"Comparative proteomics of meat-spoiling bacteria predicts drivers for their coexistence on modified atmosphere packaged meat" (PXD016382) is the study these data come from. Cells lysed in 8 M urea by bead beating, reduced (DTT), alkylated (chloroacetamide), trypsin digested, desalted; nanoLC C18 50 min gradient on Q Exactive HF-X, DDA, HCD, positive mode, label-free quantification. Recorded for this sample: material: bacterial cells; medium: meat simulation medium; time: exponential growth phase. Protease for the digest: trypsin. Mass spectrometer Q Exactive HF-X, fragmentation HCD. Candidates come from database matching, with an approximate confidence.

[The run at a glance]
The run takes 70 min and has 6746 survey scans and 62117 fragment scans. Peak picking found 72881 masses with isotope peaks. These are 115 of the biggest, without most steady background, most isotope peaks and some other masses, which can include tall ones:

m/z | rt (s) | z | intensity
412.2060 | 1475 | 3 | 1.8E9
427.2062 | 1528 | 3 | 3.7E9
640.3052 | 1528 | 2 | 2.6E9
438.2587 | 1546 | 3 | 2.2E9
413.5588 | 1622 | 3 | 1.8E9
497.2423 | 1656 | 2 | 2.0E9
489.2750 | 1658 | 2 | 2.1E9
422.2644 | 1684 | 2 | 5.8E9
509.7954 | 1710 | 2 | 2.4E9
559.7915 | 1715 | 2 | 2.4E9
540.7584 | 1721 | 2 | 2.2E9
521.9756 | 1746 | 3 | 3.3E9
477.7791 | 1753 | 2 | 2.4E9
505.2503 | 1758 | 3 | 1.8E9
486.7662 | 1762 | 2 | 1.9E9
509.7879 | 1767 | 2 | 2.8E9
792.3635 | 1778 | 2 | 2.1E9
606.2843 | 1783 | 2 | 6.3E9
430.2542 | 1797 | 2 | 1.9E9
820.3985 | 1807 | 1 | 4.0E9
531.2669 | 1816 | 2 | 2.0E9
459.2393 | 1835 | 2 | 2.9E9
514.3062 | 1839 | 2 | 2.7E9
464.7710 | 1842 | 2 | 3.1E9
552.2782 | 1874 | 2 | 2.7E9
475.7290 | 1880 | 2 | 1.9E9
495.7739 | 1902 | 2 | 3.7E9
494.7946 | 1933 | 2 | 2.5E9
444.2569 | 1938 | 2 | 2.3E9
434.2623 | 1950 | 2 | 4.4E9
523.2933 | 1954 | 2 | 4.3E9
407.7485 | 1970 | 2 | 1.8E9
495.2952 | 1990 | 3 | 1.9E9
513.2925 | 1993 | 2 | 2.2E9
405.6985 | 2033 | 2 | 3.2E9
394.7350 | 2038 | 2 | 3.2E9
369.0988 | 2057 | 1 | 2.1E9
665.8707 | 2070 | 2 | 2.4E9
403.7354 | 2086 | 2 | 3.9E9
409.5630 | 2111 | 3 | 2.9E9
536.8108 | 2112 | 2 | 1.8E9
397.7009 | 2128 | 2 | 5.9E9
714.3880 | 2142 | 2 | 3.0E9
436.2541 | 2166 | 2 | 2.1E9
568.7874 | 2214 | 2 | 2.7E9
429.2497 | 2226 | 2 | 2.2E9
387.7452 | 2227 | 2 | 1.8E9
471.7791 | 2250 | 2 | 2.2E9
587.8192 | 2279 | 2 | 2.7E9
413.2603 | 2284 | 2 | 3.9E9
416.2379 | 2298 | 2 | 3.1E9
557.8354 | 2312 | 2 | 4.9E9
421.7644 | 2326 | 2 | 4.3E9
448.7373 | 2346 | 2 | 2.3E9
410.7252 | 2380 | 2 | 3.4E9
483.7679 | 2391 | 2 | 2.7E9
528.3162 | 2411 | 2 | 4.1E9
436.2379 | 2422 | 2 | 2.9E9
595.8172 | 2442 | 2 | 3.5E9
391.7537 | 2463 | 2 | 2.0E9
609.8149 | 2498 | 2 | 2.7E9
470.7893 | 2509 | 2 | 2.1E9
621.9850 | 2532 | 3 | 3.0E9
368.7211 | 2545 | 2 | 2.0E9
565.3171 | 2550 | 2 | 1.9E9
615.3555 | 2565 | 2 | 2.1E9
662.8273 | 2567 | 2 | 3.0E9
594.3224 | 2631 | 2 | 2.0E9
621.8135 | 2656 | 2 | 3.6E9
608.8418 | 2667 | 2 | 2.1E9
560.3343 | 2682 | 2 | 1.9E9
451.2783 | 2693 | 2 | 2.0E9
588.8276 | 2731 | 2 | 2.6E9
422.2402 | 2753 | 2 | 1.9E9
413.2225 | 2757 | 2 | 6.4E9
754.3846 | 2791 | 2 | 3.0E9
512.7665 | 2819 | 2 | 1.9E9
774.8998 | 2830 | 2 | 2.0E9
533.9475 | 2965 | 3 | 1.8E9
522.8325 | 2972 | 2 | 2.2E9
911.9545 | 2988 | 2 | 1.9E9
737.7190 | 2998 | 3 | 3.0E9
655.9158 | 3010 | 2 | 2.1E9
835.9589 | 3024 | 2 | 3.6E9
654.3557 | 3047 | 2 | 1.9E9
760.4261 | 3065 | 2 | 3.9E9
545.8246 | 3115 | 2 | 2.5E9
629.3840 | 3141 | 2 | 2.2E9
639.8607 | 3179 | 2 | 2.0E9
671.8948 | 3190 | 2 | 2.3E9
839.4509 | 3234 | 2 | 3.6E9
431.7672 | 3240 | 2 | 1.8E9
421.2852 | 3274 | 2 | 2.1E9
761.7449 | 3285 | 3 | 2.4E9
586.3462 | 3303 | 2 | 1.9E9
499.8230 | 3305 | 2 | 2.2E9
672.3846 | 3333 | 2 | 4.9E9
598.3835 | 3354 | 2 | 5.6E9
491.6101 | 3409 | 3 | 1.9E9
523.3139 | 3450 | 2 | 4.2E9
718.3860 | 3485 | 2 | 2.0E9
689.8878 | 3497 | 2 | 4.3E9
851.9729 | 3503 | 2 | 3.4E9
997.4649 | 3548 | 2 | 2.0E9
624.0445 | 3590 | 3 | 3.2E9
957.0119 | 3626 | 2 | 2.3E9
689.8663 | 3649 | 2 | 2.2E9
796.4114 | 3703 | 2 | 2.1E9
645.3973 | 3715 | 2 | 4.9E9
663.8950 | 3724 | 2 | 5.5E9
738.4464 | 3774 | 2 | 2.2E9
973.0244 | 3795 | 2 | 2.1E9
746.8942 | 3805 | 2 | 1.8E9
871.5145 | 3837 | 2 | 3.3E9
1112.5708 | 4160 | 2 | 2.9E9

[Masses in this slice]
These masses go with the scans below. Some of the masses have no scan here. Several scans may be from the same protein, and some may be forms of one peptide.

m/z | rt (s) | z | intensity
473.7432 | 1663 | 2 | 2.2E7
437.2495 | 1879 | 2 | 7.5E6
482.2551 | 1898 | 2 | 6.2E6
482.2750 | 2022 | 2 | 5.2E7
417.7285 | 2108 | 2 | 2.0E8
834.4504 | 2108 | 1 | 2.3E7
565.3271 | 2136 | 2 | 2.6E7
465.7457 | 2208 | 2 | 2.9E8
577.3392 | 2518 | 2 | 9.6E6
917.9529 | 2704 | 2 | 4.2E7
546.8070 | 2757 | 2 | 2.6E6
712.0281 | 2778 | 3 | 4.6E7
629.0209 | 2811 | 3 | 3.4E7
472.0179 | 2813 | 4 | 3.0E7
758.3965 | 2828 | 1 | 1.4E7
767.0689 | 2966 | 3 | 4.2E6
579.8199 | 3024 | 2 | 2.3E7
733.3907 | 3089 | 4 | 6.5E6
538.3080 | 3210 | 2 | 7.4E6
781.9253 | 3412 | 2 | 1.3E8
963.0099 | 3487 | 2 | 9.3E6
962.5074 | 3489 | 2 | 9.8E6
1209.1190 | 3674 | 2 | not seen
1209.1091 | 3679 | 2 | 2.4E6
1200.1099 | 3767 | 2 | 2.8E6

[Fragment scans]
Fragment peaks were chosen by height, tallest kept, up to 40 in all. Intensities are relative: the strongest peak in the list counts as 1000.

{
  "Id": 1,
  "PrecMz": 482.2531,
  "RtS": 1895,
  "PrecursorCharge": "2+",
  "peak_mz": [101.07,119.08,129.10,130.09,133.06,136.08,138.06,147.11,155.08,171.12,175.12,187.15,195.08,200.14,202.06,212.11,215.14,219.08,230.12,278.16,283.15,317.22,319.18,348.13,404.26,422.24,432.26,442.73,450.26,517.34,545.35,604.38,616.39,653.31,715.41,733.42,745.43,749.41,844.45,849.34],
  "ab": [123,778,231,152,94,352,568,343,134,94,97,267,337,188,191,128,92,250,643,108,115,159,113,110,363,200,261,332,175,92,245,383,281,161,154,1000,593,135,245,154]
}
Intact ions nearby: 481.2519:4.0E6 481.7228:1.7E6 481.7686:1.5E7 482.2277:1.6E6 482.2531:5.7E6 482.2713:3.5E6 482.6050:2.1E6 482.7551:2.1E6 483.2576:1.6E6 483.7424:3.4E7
Proposed sequence: AM[+15.9949]EAIISGR (prob. 90%)
From: Multidrug ABC transporter permease (CKN69_12895, A0A7Z8CXI7)
Fragment ions: 745.43 is y7, 616.39 is y6, 432.26 is y4, 219.08 is b2, 545.35 is y5, 450.26 is precursor-CH4SO++, 155.08 is b2-CH4SO, 319.18 is y3, 348.13 is b3, 175.12 is y1
Another precursor seems to contribute: TQESISGIK, 2+, precursor 481.77. Ions: 147.11 is y1, 230.12 is b2, 317.22 is y3, 404.26 is y4, 517.34 is y5, 604.38 is y6, 733.42 is y7

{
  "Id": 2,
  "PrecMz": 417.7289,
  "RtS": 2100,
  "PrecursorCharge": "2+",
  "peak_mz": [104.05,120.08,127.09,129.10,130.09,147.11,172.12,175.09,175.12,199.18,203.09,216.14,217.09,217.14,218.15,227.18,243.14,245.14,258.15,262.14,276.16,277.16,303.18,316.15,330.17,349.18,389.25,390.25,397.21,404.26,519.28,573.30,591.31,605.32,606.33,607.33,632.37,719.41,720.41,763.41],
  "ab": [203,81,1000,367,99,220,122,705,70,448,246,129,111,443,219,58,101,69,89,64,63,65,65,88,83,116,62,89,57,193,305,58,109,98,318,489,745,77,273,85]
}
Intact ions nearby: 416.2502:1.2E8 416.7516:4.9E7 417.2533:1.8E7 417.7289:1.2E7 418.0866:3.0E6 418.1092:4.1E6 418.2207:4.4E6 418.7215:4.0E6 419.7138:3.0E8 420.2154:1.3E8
Proposed sequence: AMLDSVAK (prob. 99%)
From: dTDP-4-dehydrorhamnose reductase (rfbD, A0A2R7ZYF1)
Fragment ions: 632.37 is y6, 175.09 is a2, 129.10 is y1-H2O, 519.28 is y5, 203.09 is b2, 147.11 is y1, 218.15 is y2, 104.05 is immonium M, 404.26 is y4, 130.09 is y1-NH3, 258.15 is int. SVA, 316.15 is int. LDS, 763.41 is y7

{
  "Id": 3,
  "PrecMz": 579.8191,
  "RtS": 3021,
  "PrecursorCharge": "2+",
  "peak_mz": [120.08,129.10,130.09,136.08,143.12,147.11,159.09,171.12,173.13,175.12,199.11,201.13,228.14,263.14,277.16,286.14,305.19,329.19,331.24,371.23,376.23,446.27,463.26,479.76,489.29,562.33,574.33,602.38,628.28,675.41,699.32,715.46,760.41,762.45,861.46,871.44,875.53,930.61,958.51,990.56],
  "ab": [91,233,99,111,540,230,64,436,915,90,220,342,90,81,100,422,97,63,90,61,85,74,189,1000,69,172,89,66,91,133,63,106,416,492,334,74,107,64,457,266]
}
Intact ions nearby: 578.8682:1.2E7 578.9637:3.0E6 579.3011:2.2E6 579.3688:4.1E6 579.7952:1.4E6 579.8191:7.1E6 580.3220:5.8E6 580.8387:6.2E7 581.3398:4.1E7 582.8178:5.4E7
Proposed sequence: SIPTWQDALK (prob. 99%)
From: dTDP-4-dehydrorhamnose reductase (rfbD, A0A2R7ZYF1)
Fragment ions: 479.76 is y8++, 173.13 is a2, 958.51 is y8, 171.12 is int. PT-CO, 760.41 is y6, 201.13 is b2, 861.46 is y7, 129.10 is y1-H2O, 147.11 is y1, 199.11 is int. PT, 130.09 is y1-NH3, 628.28 is int. PTWQD, 331.24 is y3, 574.33 is y5, 446.27 is y4, 159.09 is immonium W, 699.32 is int. PTWQDA

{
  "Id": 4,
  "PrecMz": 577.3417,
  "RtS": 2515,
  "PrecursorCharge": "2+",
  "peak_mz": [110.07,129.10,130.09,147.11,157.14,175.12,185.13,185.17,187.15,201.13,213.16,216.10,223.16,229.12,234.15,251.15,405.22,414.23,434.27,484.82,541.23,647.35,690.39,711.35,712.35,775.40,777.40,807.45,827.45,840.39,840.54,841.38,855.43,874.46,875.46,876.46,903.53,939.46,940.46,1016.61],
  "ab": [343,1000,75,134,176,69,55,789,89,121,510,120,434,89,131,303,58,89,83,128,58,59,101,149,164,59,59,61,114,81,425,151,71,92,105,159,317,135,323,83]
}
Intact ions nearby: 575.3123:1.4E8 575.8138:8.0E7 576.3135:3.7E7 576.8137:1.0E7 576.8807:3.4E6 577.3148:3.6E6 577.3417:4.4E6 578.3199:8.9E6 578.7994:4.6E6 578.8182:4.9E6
Proposed sequence: HIGEIGISISK (prob. 99%)
From: N-acetyltransferase (CKN69_06975, A0A2R8A348)
Fragment ions: 129.10 is y1-H2O, 223.16 is a2, 110.07 is immonium H, 903.53 is y9, 251.15 is b2, 147.11 is y1, 234.15 is y2, 1016.61 is y10, 434.27 is y4, 130.09 is y1-NH3, 807.45 is b8

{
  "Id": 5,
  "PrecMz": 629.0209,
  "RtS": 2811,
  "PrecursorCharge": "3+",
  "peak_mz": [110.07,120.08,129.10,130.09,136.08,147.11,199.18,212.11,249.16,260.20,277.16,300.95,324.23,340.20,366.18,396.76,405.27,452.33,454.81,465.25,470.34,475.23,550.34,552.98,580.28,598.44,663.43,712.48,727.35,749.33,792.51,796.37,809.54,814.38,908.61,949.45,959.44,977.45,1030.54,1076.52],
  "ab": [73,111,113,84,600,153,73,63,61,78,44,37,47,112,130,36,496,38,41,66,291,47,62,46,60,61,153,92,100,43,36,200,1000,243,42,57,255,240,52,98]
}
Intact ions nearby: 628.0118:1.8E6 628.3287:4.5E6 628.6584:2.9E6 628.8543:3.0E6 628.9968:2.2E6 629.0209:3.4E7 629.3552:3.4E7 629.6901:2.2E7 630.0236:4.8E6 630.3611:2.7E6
Proposed sequence: LDHVDFSYVPNKPILK (prob. 99%)
From: Multidrug ABC transporter permease (CKN69_12895, A0A7Z8CXI7)
Fragment ions: 809.54 is y7, 136.08 is immonium Y, 405.27 is y7++, 470.34 is y4, 959.44 is b8-H2O, 814.38 is b7, 977.45 is b8, 796.37 is b7-H2O, 663.43 is int. PNKPIL, 147.11 is y1, 366.18 is b3, 129.10 is y1-H2O, 340.20 is int. PNK, 120.08 is immonium F, 727.35 is b6, 1076.52 is b9, 712.48 is y6, 130.09 is y1-NH3, 260.20 is y2, 110.07 is immonium H, 465.25 is b4, 212.11 is int. PN, 550.34 is int. PNKPI, 598.44 is y5, 580.28 is b5, 949.45 is a8, 324.23 is int. PIL, 552.98 is y14+++, 908.61 is y8, 454.81 is y8++, 452.33 is y4-H2O, 792.51 is y7-NH3, 396.76 is y7-NH3++

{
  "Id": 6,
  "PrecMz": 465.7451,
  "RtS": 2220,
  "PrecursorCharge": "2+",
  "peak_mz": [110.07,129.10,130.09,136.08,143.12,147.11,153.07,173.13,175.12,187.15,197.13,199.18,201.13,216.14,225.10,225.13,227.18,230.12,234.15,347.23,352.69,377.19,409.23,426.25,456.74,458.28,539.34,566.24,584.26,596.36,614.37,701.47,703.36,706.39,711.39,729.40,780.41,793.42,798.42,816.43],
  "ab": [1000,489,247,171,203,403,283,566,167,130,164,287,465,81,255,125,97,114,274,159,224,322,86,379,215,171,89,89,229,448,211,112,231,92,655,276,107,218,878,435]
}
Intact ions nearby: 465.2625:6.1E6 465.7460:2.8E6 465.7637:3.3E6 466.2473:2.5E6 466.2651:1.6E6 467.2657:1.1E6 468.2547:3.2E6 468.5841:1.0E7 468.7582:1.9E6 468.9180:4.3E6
Proposed sequence: HSIMDLSK (prob. 99%)
From: dTDP-4-dehydrorhamnose reductase (rfbD, A0A2R7ZYF1)
Fragment ions: 110.07 is immonium H, 129.10 is y1-H2O, 147.11 is y1, 234.15 is y2, 225.10 is b2, 130.09 is y1-NH3, 584.26 is b5, 793.42 is y7, 456.74 is precursor-H2O++, 347.23 is y3, 706.39 is y6, 566.24 is b5-H2O, 216.14 is y2-H2O

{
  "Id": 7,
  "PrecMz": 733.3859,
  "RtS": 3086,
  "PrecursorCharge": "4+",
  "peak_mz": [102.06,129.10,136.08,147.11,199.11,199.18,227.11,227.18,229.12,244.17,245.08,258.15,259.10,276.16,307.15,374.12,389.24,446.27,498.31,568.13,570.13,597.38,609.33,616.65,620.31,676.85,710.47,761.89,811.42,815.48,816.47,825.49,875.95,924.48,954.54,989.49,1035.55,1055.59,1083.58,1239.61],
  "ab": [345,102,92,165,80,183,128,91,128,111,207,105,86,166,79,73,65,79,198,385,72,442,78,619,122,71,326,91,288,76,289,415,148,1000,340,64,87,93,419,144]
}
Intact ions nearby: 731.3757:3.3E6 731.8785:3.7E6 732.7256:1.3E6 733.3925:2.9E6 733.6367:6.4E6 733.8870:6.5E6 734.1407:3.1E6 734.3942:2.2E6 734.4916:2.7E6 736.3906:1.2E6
Proposed sequence: RVIEVLDEEPEVERPTVEAMYGIEK (prob. 99%)
From: Multidrug ABC transporter permease (CKN69_12895, A0A7Z8CXI7)
Fragment ions: 924.48 is y16++, 616.65 is y16+++, 597.38 is b5, 1083.58 is b9, 825.49 is b7, 102.06 is immonium E, 954.54 is b8, 710.47 is b6, 811.42 is y14++, 245.08 is int. DE, 498.31 is b4, 276.16 is y2, 147.11 is y1, 875.95 is y15++, 227.11 is int. EP, 229.12 is int. EV, 258.15 is y2-H2O, 129.10 is y1-H2O, 1055.59 is a9, 136.08 is immonium Y, 761.89 is y13++, 259.10 is int. EE, 199.11 is int. PT, 446.27 is y4, 609.33 is y5, 374.12 is int. DEE, 389.24 is y3

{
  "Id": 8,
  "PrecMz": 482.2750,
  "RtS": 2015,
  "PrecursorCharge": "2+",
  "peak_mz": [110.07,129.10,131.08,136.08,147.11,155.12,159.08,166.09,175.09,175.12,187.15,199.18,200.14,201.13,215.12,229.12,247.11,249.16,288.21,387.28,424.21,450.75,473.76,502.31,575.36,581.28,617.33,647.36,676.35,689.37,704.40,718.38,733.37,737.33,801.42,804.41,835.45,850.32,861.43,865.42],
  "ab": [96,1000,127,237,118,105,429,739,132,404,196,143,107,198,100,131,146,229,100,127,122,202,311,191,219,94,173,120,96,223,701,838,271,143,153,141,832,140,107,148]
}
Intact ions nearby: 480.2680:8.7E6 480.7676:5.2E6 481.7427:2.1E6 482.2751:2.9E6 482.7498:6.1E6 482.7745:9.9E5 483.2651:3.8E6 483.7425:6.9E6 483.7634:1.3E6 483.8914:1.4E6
Proposed sequence: KMESLSIR (prob. 99%)
From: Multidrug ABC transporter permease (CKN69_12895, A0A7Z8CXI7)
Fragment ions: 835.45 is y7, 704.40 is y6, 175.12 is y1, 473.76 is precursor-NH3++, 575.36 is y5, 288.21 is y2, 676.35 is b6
Another precursor seems to contribute: VM[+15.9949]TDDVIR, 2+, precursor 482.75. Ions: 247.11 is b2, 387.28 is y3, 502.31 is y4, 617.33 is y5, 718.38 is y6, 865.42 is y7

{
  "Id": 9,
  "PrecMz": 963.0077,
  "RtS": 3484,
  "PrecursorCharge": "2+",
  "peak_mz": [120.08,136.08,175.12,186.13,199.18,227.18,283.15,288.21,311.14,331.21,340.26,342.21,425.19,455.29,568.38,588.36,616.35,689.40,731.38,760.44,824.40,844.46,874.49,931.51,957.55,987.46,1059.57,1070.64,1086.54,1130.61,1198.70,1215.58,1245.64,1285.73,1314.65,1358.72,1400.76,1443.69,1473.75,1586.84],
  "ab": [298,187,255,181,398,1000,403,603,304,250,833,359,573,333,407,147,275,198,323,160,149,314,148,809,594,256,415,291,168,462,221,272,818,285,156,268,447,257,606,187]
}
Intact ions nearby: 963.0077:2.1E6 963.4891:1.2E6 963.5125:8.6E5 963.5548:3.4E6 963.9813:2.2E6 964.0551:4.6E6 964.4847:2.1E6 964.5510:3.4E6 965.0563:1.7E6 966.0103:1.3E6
Proposed sequence: FYNVDSGAILIDNVDIR isolated at M+1 (prob. 99%)
From: Multidrug ABC transporter permease (CKN69_12895, A0A7Z8CXI7)
Fragment ions: 340.26 is int. ILI, 288.21 is y2, 957.55 is y8, 425.19 is b3, 1400.76 is y13, 283.15 is a2, 342.21 is int. LID, 455.29 is int. ILID, 731.38 is y6, 844.46 is y7, 311.14 is b2, 120.08 is immonium F, 1070.64 is y9, 1285.73 is y12, 616.35 is y5, 175.12 is y1, 1198.70 is y11, 136.08 is immonium Y

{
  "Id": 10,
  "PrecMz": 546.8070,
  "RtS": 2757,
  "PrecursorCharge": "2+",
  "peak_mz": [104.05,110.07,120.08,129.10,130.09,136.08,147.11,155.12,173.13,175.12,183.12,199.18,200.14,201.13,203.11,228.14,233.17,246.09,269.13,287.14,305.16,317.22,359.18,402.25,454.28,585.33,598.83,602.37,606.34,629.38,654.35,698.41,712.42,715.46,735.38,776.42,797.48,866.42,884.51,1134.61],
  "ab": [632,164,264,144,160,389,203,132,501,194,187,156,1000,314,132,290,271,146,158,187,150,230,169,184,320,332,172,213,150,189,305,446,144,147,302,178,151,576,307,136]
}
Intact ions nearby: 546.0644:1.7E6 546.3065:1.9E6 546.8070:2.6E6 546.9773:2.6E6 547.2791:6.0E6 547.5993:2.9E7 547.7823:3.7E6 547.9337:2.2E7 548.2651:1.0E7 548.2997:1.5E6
Proposed sequence: TTIM[+15.9949]NLLNR isolated at M+1 (prob. 65%); other (prob. 35%)
From: Multidrug ABC transporter permease (CKN69_12895, A0A7Z8CXI7), if the peptide is right
Fragment ions: 104.05 is immonium M, 629.38 is y5, 402.25 is y3, 776.42 is y6, 203.11 is b2

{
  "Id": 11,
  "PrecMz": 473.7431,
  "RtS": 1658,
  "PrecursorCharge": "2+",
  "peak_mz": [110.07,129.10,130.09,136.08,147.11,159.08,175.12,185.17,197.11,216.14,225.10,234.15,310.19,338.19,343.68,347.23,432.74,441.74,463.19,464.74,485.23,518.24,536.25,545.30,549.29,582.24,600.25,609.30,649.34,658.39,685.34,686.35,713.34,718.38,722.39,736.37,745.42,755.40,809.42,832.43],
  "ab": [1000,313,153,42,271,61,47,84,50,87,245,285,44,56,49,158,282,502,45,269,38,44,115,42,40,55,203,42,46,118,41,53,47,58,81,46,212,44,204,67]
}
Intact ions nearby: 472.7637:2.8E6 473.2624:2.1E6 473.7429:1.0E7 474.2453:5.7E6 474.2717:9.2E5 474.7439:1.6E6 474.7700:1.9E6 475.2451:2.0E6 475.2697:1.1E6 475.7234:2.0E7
Compared with scan 6, this peptide measures about 16.00 Da heavier. The peaks in common include that scan's b2, y1, y2 and y3. Moved by the same mass: that scan's b5 to 600.25, y6 to 722.39, y7 to 809.42.
Proposed sequence: HSIM[+15.9949]DLSK (prob. 99%)
From: dTDP-4-dehydrorhamnose reductase (rfbD, A0A2R7ZYF1)
Fragment ions: 110.07 is immonium H, 441.74 is precursor-CH4SO++, 129.10 is y1-H2O, 234.15 is y2, 147.11 is y1, 464.74 is precursor-H2O++, 225.10 is b2, 745.42 is y7-CH4SO, 809.42 is y7, 600.25 is b5, 347.23 is y3, 130.09 is y1-NH3, 658.39 is y6-CH4SO, 536.25 is b5-CH4SO, 216.14 is y2-H2O, 722.39 is y6, 338.19 is b3, 582.24 is b5-H2O, 197.11 is a2, 713.34 is b6, 736.37 is b7-CH4SO, 463.19 is int. SIM[+15.9949]D, 310.19 is a3, 609.30 is y5, 545.30 is y5-CH4SO, 685.34 is a6, 485.23 is b4

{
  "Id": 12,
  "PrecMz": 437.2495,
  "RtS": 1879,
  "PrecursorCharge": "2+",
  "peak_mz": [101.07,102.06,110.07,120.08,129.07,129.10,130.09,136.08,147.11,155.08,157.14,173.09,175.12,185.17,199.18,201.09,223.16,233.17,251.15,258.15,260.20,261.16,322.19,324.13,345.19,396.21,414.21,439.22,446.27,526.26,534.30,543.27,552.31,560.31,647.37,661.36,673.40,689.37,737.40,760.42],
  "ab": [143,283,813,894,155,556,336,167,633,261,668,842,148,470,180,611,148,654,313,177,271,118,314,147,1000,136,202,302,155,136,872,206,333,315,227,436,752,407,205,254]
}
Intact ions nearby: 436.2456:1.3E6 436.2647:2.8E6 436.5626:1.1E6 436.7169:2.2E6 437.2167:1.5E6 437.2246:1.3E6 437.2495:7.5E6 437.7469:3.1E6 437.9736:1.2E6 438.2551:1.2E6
Proposed sequence: AIHLYEK (prob. 99%)
From: N-acetyltransferase (CKN69_06975, A0A2R8A348)
Fragment ions: 345.19 is y5++, 534.30 is y4-H2O, 110.07 is immonium H, 157.14 is a2, 147.11 is y1, 129.10 is y1-H2O, 689.37 is y5, 130.09 is y1-NH3, 552.31 is y4, 322.19 is b3, 439.22 is y3, 102.06 is immonium E, 543.27 is int. HLYE, 258.15 is y2-H2O, 136.08 is immonium Y

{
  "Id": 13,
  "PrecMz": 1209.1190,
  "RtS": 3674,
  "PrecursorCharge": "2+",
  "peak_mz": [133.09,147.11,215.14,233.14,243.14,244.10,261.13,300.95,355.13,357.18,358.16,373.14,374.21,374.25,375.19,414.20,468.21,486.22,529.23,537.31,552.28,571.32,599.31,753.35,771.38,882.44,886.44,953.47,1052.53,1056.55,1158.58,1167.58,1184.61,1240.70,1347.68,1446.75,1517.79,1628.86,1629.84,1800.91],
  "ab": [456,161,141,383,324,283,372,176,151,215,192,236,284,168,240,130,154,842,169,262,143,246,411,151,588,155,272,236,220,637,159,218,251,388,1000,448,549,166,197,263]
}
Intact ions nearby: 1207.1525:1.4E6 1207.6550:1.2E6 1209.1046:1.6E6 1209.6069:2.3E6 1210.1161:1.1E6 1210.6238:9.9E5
Proposed sequence: unidentified

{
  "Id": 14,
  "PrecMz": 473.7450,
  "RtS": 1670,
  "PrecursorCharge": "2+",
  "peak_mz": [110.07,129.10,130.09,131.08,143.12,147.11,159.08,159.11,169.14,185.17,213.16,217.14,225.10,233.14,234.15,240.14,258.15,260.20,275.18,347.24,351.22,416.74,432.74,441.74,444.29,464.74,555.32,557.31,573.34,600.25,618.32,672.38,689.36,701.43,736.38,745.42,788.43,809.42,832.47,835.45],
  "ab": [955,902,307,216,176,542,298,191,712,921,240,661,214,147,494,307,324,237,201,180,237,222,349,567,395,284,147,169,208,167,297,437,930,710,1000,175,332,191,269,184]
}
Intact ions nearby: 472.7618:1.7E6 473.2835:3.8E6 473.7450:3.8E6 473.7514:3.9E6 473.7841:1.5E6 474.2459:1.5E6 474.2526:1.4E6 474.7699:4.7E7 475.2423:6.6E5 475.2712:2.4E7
The same precursor as scan 11 and at about the same time. The peaks in common include that scan's b2, b5, y1, y2, y3 and y7.
Proposed sequence: HSIM[+15.9949]DLSK (prob. 99%)
From: dTDP-4-dehydrorhamnose reductase (rfbD, A0A2R7ZYF1)
Fragment ions: 736.38 is b7-CH4SO, 110.07 is immonium H, 129.10 is y1-H2O, 441.74 is precursor-CH4SO++, 147.11 is y1, 234.15 is y2, 130.09 is y1-NH3, 464.74 is precursor-H2O++, 225.10 is b2, 809.42 is y7, 347.24 is y3, 745.42 is y7-CH4SO, 600.25 is b5
Another precursor seems to contribute: ASVANEDIK, 2+, precursor 473.75. Ions: 159.08 is b2, 258.15 is b3, 260.20 is y2, 618.32 is y5, 689.36 is y6, 788.43 is y7

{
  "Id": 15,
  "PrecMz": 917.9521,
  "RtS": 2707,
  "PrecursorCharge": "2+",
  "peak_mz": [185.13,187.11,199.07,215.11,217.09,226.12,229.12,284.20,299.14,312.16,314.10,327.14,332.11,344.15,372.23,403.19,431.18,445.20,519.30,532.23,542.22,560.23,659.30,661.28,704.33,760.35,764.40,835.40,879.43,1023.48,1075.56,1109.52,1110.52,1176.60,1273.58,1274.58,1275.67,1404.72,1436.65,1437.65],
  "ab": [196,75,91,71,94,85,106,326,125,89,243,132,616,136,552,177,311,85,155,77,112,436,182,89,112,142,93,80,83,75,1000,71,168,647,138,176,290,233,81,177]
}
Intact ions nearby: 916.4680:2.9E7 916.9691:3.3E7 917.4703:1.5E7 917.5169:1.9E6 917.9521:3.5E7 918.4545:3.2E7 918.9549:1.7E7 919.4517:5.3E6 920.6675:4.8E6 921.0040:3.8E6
Proposed sequence: DTDVEVTPVDSSAFPQK (prob. 99%)
From: dTDP-4-dehydrorhamnose reductase (rfbD, A0A2R7ZYF1)
Fragment ions: 1075.56 is y10, 1176.60 is y11, 332.11 is b3, 372.23 is y3, 560.23 is b5, 431.18 is b4, 1275.67 is y12, 314.10 is b3-H2O, 1404.72 is y13, 659.30 is b6, 403.19 is a4, 519.30 is y4, 760.35 is b7, 344.15 is int. DVE, 542.22 is b5-H2O, 229.12 is int. VE, 217.09 is b2, 764.40 is y7, 199.07 is b2-H2O, 312.16 is int. PVD, 226.12 is int. PQ, 445.20 is int. TDVE, 879.43 is y8, 532.23 is a5, 187.11 is int. DV-CO, 215.11 is int. DV

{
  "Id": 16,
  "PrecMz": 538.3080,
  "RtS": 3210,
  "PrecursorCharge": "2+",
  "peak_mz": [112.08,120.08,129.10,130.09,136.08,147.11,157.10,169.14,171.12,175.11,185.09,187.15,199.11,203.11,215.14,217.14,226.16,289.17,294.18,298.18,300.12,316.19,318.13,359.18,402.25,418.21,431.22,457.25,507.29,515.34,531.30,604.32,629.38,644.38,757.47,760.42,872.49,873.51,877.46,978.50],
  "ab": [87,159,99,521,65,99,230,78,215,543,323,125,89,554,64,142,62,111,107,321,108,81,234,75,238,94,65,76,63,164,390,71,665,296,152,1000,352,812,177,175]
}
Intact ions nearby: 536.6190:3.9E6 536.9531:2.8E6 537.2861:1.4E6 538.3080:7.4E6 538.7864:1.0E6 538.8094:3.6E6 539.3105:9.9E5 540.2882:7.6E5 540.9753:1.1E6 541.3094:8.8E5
Proposed sequence: TTIMNLLNR (prob. 99%)
From: Multidrug ABC transporter permease (CKN69_12895, A0A7Z8CXI7)
Fragment ions: 760.42 is y6, 873.51 is y7, 629.38 is y5, 203.11 is b2, 175.11 is a2, 185.09 is b2-H2O, 298.18 is b3-H2O, 402.25 is y3, 515.34 is y4, 187.15 is int. TI-CO, 289.17 is y2, 316.19 is b3, 359.18 is int. IMN, 215.14 is int. TI

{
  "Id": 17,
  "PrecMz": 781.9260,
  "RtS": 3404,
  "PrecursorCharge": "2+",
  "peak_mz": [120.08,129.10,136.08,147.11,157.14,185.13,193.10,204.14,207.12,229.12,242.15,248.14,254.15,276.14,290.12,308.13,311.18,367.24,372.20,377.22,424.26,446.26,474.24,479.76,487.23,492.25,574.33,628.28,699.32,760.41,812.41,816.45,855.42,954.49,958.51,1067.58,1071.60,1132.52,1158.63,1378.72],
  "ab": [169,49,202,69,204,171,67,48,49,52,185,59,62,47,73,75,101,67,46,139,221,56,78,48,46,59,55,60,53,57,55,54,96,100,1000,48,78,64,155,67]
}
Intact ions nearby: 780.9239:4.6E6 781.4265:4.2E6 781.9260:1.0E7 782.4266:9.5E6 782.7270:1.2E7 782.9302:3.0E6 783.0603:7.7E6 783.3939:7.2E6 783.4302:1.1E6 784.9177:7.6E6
Compared with scan 3, the neutral mass is about 404.21 Da heavier. Recurring here: scan 3's y1, y5, y6, y8 and y8++.
Proposed sequence: ALGYSIPTWQDALK (prob. 99%)
From: dTDP-4-dehydrorhamnose reductase (rfbD, A0A2R7ZYF1)
Fragment ions: 958.51 is y8, 157.14 is a2, 136.08 is immonium Y, 242.15 is b3, 185.13 is b2, 1158.63 is y10, 474.24 is b5-H2O, 1071.60 is y9, 308.13 is int. GYS, 290.12 is int. GYS-H2O, 147.11 is y1, 1378.72 is y12, 628.28 is int. PTWQD, 492.25 is b5, 760.41 is y6, 574.33 is y5, 699.32 is int. PTWQDA, 129.10 is y1-H2O, 479.76 is y8++
Another precursor seems to contribute: AYALTHTDC[+57.0215]VFLVDTYDTLK, 3+, precursor 782.73. Ions: 855.42 is y7, 954.49 is y8, 1067.58 is y9, 1132.52 is b10

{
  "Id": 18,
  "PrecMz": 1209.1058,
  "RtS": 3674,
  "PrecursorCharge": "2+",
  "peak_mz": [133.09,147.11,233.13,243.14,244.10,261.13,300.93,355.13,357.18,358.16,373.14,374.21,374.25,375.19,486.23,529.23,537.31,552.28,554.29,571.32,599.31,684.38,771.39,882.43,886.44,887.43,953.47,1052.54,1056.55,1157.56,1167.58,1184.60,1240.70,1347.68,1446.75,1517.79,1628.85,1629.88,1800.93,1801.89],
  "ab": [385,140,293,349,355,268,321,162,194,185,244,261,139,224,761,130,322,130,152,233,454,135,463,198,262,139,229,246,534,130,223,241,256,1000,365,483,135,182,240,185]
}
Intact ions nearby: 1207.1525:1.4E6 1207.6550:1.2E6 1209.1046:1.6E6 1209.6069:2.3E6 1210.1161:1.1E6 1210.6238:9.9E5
Proposed sequence: M[+15.9949]IIAN[+0.9840]GLEAETVTEFLDYNQK isolated at M+1 (prob. 40%); M[+15.9949]IIANGLEAETVTEFLDYNQK isolated at M+2 (prob. 5%); other (prob. 55%)
A deamidated peptide is hard to tell from a heavier isotope of the unmodified one.
From: Multidrug ABC transporter permease (CKN69_12895, A0A7Z8CXI7), if the peptide is right
Fragment ions under the best match: 233.13 is a2, 261.13 is b2, 374.21 is b3, 147.11 is y1, 1157.56 is y9, 552.28 is y4

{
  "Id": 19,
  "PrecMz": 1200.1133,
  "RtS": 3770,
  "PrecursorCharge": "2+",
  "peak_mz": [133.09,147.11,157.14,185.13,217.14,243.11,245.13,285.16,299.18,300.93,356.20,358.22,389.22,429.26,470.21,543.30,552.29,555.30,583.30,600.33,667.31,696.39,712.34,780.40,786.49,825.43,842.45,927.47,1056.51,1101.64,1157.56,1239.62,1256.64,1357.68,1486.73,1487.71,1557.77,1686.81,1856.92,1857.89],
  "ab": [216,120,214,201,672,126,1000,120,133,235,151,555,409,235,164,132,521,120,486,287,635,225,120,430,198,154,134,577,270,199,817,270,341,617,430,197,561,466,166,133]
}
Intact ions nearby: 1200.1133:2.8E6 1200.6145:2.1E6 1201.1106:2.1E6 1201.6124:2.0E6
Proposed sequence: MIIANGLEAETVTEFLDYNQK (prob. 99%)
From: Multidrug ABC transporter permease (CKN69_12895, A0A7Z8CXI7)
Fragment ions: 245.13 is b2, 1157.56 is y9, 217.14 is a2, 667.31 is y5, 1357.68 is y11, 927.47 is y7, 1557.77 is y13, 358.22 is b3, 552.29 is y4, 583.30 is b6-NH3, 1686.81 is y14, 780.40 is y6, 1486.73 is y12, 389.22 is y3, 1256.64 is y10, 600.33 is b6, 1056.51 is y8, 429.26 is b4, 696.39 is b7-NH3, 157.14 is int. IA-CO, 185.13 is int. IA, 1856.92 is y16, 825.43 is b8-NH3, 356.20 is int. IANG, 842.45 is b8, 299.18 is int. IAN, 543.30 is b5, 243.11 is int. NQ, 147.11 is y1, 285.16 is int. NGL

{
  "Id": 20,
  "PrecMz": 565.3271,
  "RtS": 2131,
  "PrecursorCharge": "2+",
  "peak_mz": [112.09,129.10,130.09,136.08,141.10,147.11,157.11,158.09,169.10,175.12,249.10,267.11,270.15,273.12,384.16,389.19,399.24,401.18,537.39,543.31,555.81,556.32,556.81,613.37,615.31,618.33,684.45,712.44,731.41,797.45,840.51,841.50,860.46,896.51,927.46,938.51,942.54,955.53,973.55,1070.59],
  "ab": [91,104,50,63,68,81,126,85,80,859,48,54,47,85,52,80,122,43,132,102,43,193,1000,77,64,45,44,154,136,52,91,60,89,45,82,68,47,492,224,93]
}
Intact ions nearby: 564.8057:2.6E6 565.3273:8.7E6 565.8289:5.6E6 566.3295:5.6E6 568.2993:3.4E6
Proposed sequence: RLELTVQDR (prob. 99%)
From: N-acetyltransferase (CKN69_06975, A0A2R8A348)
Fragment ions: 556.81 is precursor-NH3++, 175.12 is y1, 955.53 is b8, 973.55 is y8, 556.32 is precursor-H2O++, 712.44 is b6, 731.41 is y6, 157.11 is y1-H2O, 399.24 is b3, 112.09 is immonium R-NH3, 840.51 is b7, 860.46 is y7, 158.09 is y1-NH3, 273.12 is y2-NH3, 613.37 is b5, 938.51 is b8-NH3, 618.33 is y5, 684.45 is a6, 401.18 is y3-NH3

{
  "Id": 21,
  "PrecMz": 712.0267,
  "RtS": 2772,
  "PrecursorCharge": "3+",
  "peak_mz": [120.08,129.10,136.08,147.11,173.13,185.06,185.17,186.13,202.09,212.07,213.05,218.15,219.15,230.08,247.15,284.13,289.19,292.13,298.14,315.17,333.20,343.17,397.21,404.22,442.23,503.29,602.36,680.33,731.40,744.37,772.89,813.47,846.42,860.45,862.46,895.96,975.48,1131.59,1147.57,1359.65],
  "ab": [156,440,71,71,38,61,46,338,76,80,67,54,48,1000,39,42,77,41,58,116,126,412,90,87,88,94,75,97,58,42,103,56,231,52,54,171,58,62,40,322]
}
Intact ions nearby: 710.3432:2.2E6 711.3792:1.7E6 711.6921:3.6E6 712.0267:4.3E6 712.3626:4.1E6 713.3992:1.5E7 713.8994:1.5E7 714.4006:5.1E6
Proposed sequence: DNIVFGKPDATDEEVVDAAK isolated at M+1 (prob. 99%)
From: Multidrug ABC transporter permease (CKN69_12895, A0A7Z8CXI7)
Fragment ions: 230.08 is b2, 129.10 is y1-H2O, 343.17 is b3, 186.13 is int. GK, 1359.65 is y13, 846.42 is y16++, 895.96 is y17++, 120.08 is immonium F, 333.20 is int. FGK, 315.17 is a3, 772.89 is y15++, 680.33 is y13++, 503.29 is y5, 442.23 is b4, 404.22 is y4, 212.07 is b2-H2O, 289.19 is y3, 202.09 is a2, 602.36 is y6, 147.11 is y1, 213.05 is b2-NH3, 731.40 is y7, 975.48 is y9, 218.15 is y2, 860.45 is y8, 219.15 is int. VF-CO, 284.13 is int. PDA, 744.37 is y14++, 1147.57 is y11, 247.15 is int. VF

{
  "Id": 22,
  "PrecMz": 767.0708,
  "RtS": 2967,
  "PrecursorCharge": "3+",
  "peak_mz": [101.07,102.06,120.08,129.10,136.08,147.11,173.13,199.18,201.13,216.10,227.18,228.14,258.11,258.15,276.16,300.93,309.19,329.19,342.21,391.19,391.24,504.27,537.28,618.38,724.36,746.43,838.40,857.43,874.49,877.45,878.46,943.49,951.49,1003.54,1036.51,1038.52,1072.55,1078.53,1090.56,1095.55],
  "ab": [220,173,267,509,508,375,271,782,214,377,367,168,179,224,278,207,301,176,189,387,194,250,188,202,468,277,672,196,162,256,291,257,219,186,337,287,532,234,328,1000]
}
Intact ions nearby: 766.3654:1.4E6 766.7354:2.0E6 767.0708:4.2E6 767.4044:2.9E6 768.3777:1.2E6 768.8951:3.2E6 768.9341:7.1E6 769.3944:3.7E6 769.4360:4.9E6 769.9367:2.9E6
Proposed sequence: KYVNLQQESIGSLNGYIDEK isolated at M+1 (prob. 99%)
From: Multidrug ABC transporter permease (CKN69_12895, A0A7Z8CXI7)
Fragment ions: 1095.55 is y10, 838.40 is y7, 1072.55 is b9-H2O, 129.10 is y1-H2O, 136.08 is immonium Y, 724.36 is y6, 391.19 is y3, 147.11 is y1, 1090.56 is b9, 1038.52 is y9, 276.16 is y2, 746.43 is b6, 173.13 is int. SI-CO, 504.27 is y4, 1078.53 is y10-NH3, 258.15 is y2-H2O, 101.07 is immonium Q, 951.49 is y8, 201.13 is int. SI, 618.38 is b5, 391.24 is b3, 1003.54 is b8, 258.11 is int. QE, 102.06 is immonium E, 228.14 is int. NL, 874.49 is b7

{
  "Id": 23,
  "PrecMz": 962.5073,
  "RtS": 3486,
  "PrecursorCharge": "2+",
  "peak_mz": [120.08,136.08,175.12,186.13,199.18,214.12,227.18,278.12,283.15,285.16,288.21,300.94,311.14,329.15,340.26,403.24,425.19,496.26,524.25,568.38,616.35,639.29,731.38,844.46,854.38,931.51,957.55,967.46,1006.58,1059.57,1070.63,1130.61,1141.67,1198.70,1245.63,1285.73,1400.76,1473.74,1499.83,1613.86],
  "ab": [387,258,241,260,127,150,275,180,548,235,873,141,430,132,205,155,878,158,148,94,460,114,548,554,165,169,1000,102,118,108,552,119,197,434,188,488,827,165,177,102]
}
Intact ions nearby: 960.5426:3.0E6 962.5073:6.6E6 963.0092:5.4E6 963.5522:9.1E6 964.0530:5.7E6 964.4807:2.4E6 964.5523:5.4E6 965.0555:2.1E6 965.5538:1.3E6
Proposed sequence: FYNVDSGAILIDNVDIR (prob. 99%)
From: Multidrug ABC transporter permease (CKN69_12895, A0A7Z8CXI7)
Fragment ions: 957.55 is y8, 425.19 is b3, 288.21 is y2, 1400.76 is y13, 844.46 is y7, 1070.63 is y9, 283.15 is a2, 731.38 is y6, 1285.73 is y12, 616.35 is y5, 1198.70 is y11, 311.14 is b2, 120.08 is immonium F, 227.18 is int. IL, 186.13 is int. NV-CO, 136.08 is immonium Y, 175.12 is y1, 340.26 is int. ILI, 1141.67 is y10, 278.12 is int. YN, 1499.83 is y14, 854.38 is b8, 496.26 is a4, 403.24 is y3, 214.12 is int. NV, 524.25 is b4, 329.15 is int. NVD, 199.18 is int. IL-CO, 639.29 is b5, 967.46 is b9

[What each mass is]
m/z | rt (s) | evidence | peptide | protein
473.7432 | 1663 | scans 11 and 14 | HSIM[+15.9949]DLSK | rfbD
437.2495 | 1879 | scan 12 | AIHLYEK | N-acetyltransferase (A0A2R8A348)
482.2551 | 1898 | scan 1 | AM[+15.9949]EAIISGR | Multidrug ABC transporter permease (A0A7Z8CXI7)
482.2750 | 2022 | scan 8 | KMESLSIR | Multidrug ABC transporter permease (A0A7Z8CXI7)
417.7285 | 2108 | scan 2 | AMLDSVAK | rfbD
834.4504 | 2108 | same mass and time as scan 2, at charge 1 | AMLDSVAK | rfbD
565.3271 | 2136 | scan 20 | RLELTVQDR | N-acetyltransferase (A0A2R8A348)
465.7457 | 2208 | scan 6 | HSIMDLSK | rfbD
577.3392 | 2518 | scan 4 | HIGEIGISISK | N-acetyltransferase (A0A2R8A348)
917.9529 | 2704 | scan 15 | DTDVEVTPVDSSAFPQK | rfbD
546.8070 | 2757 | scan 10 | TTIM[+15.9949]NLLNR isolated at M+1 (uncertain) | Multidrug ABC transporter permease (A0A7Z8CXI7), if the peptide is right
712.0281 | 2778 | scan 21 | DNIVFGKPDATDEEVVDAAK isolated at M+1 | Multidrug ABC transporter permease (A0A7Z8CXI7)
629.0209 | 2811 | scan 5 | LDHVDFSYVPNKPILK | Multidrug ABC transporter permease (A0A7Z8CXI7)
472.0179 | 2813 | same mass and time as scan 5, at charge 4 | LDHVDFSYVPNKPILK | Multidrug ABC transporter permease (A0A7Z8CXI7)
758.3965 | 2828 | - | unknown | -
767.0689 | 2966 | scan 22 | KYVNLQQESIGSLNGYIDEK isolated at M+1 | Multidrug ABC transporter permease (A0A7Z8CXI7)
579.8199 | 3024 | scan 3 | SIPTWQDALK | rfbD
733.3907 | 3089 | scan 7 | RVIEVLDEEPEVERPTVEAMYGIEK | Multidrug ABC transporter permease (A0A7Z8CXI7)
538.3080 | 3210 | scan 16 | TTIMNLLNR | Multidrug ABC transporter permease (A0A7Z8CXI7)
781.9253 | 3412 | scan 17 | ALGYSIPTWQDALK | rfbD
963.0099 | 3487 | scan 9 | FYNVDSGAILIDNVDIR isolated at M+1 | Multidrug ABC transporter permease (A0A7Z8CXI7)
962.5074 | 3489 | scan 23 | FYNVDSGAILIDNVDIR | Multidrug ABC transporter permease (A0A7Z8CXI7)
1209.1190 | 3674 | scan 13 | unknown | -
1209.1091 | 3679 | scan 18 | M[+15.9949]IIAN[+0.9840]GLEAETVTEFLDYNQK isolated at M+1 (only a guess) | Multidrug ABC transporter permease (A0A7Z8CXI7), if the peptide is right
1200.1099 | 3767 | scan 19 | MIIANGLEAETVTEFLDYNQK | Multidrug ABC transporter permease (A0A7Z8CXI7)

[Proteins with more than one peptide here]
- Scans 1, 5, 7, 8, 9, 16, 19, 21, 22 and 23: 9 peptides of Multidrug ABC transporter permease (CKN69_12895, A0A7Z8CXI7). These scans cover residues 107-114, 191-210, 216-236, 321-345, 349-364, 387-412, 439-458 and 525-533 of its 586 residues. Scans 10 and 18 may belong here too.
- Scans 2, 3, 6, 11, 14, 15 and 17: 5 peptides of dTDP-4-dehydrorhamnose reductase (rfbD, A0A2R7ZYF1). These scans cover residues 227-243, 249-256 and 259-280 of its 280 residues.
- Scans 4, 12 and 20: 3 peptides of N-acetyltransferase (CKN69_06975, A0A2R8A348). These scans cover residues 89-99, 126-134 and 138-144 of its 175 residues.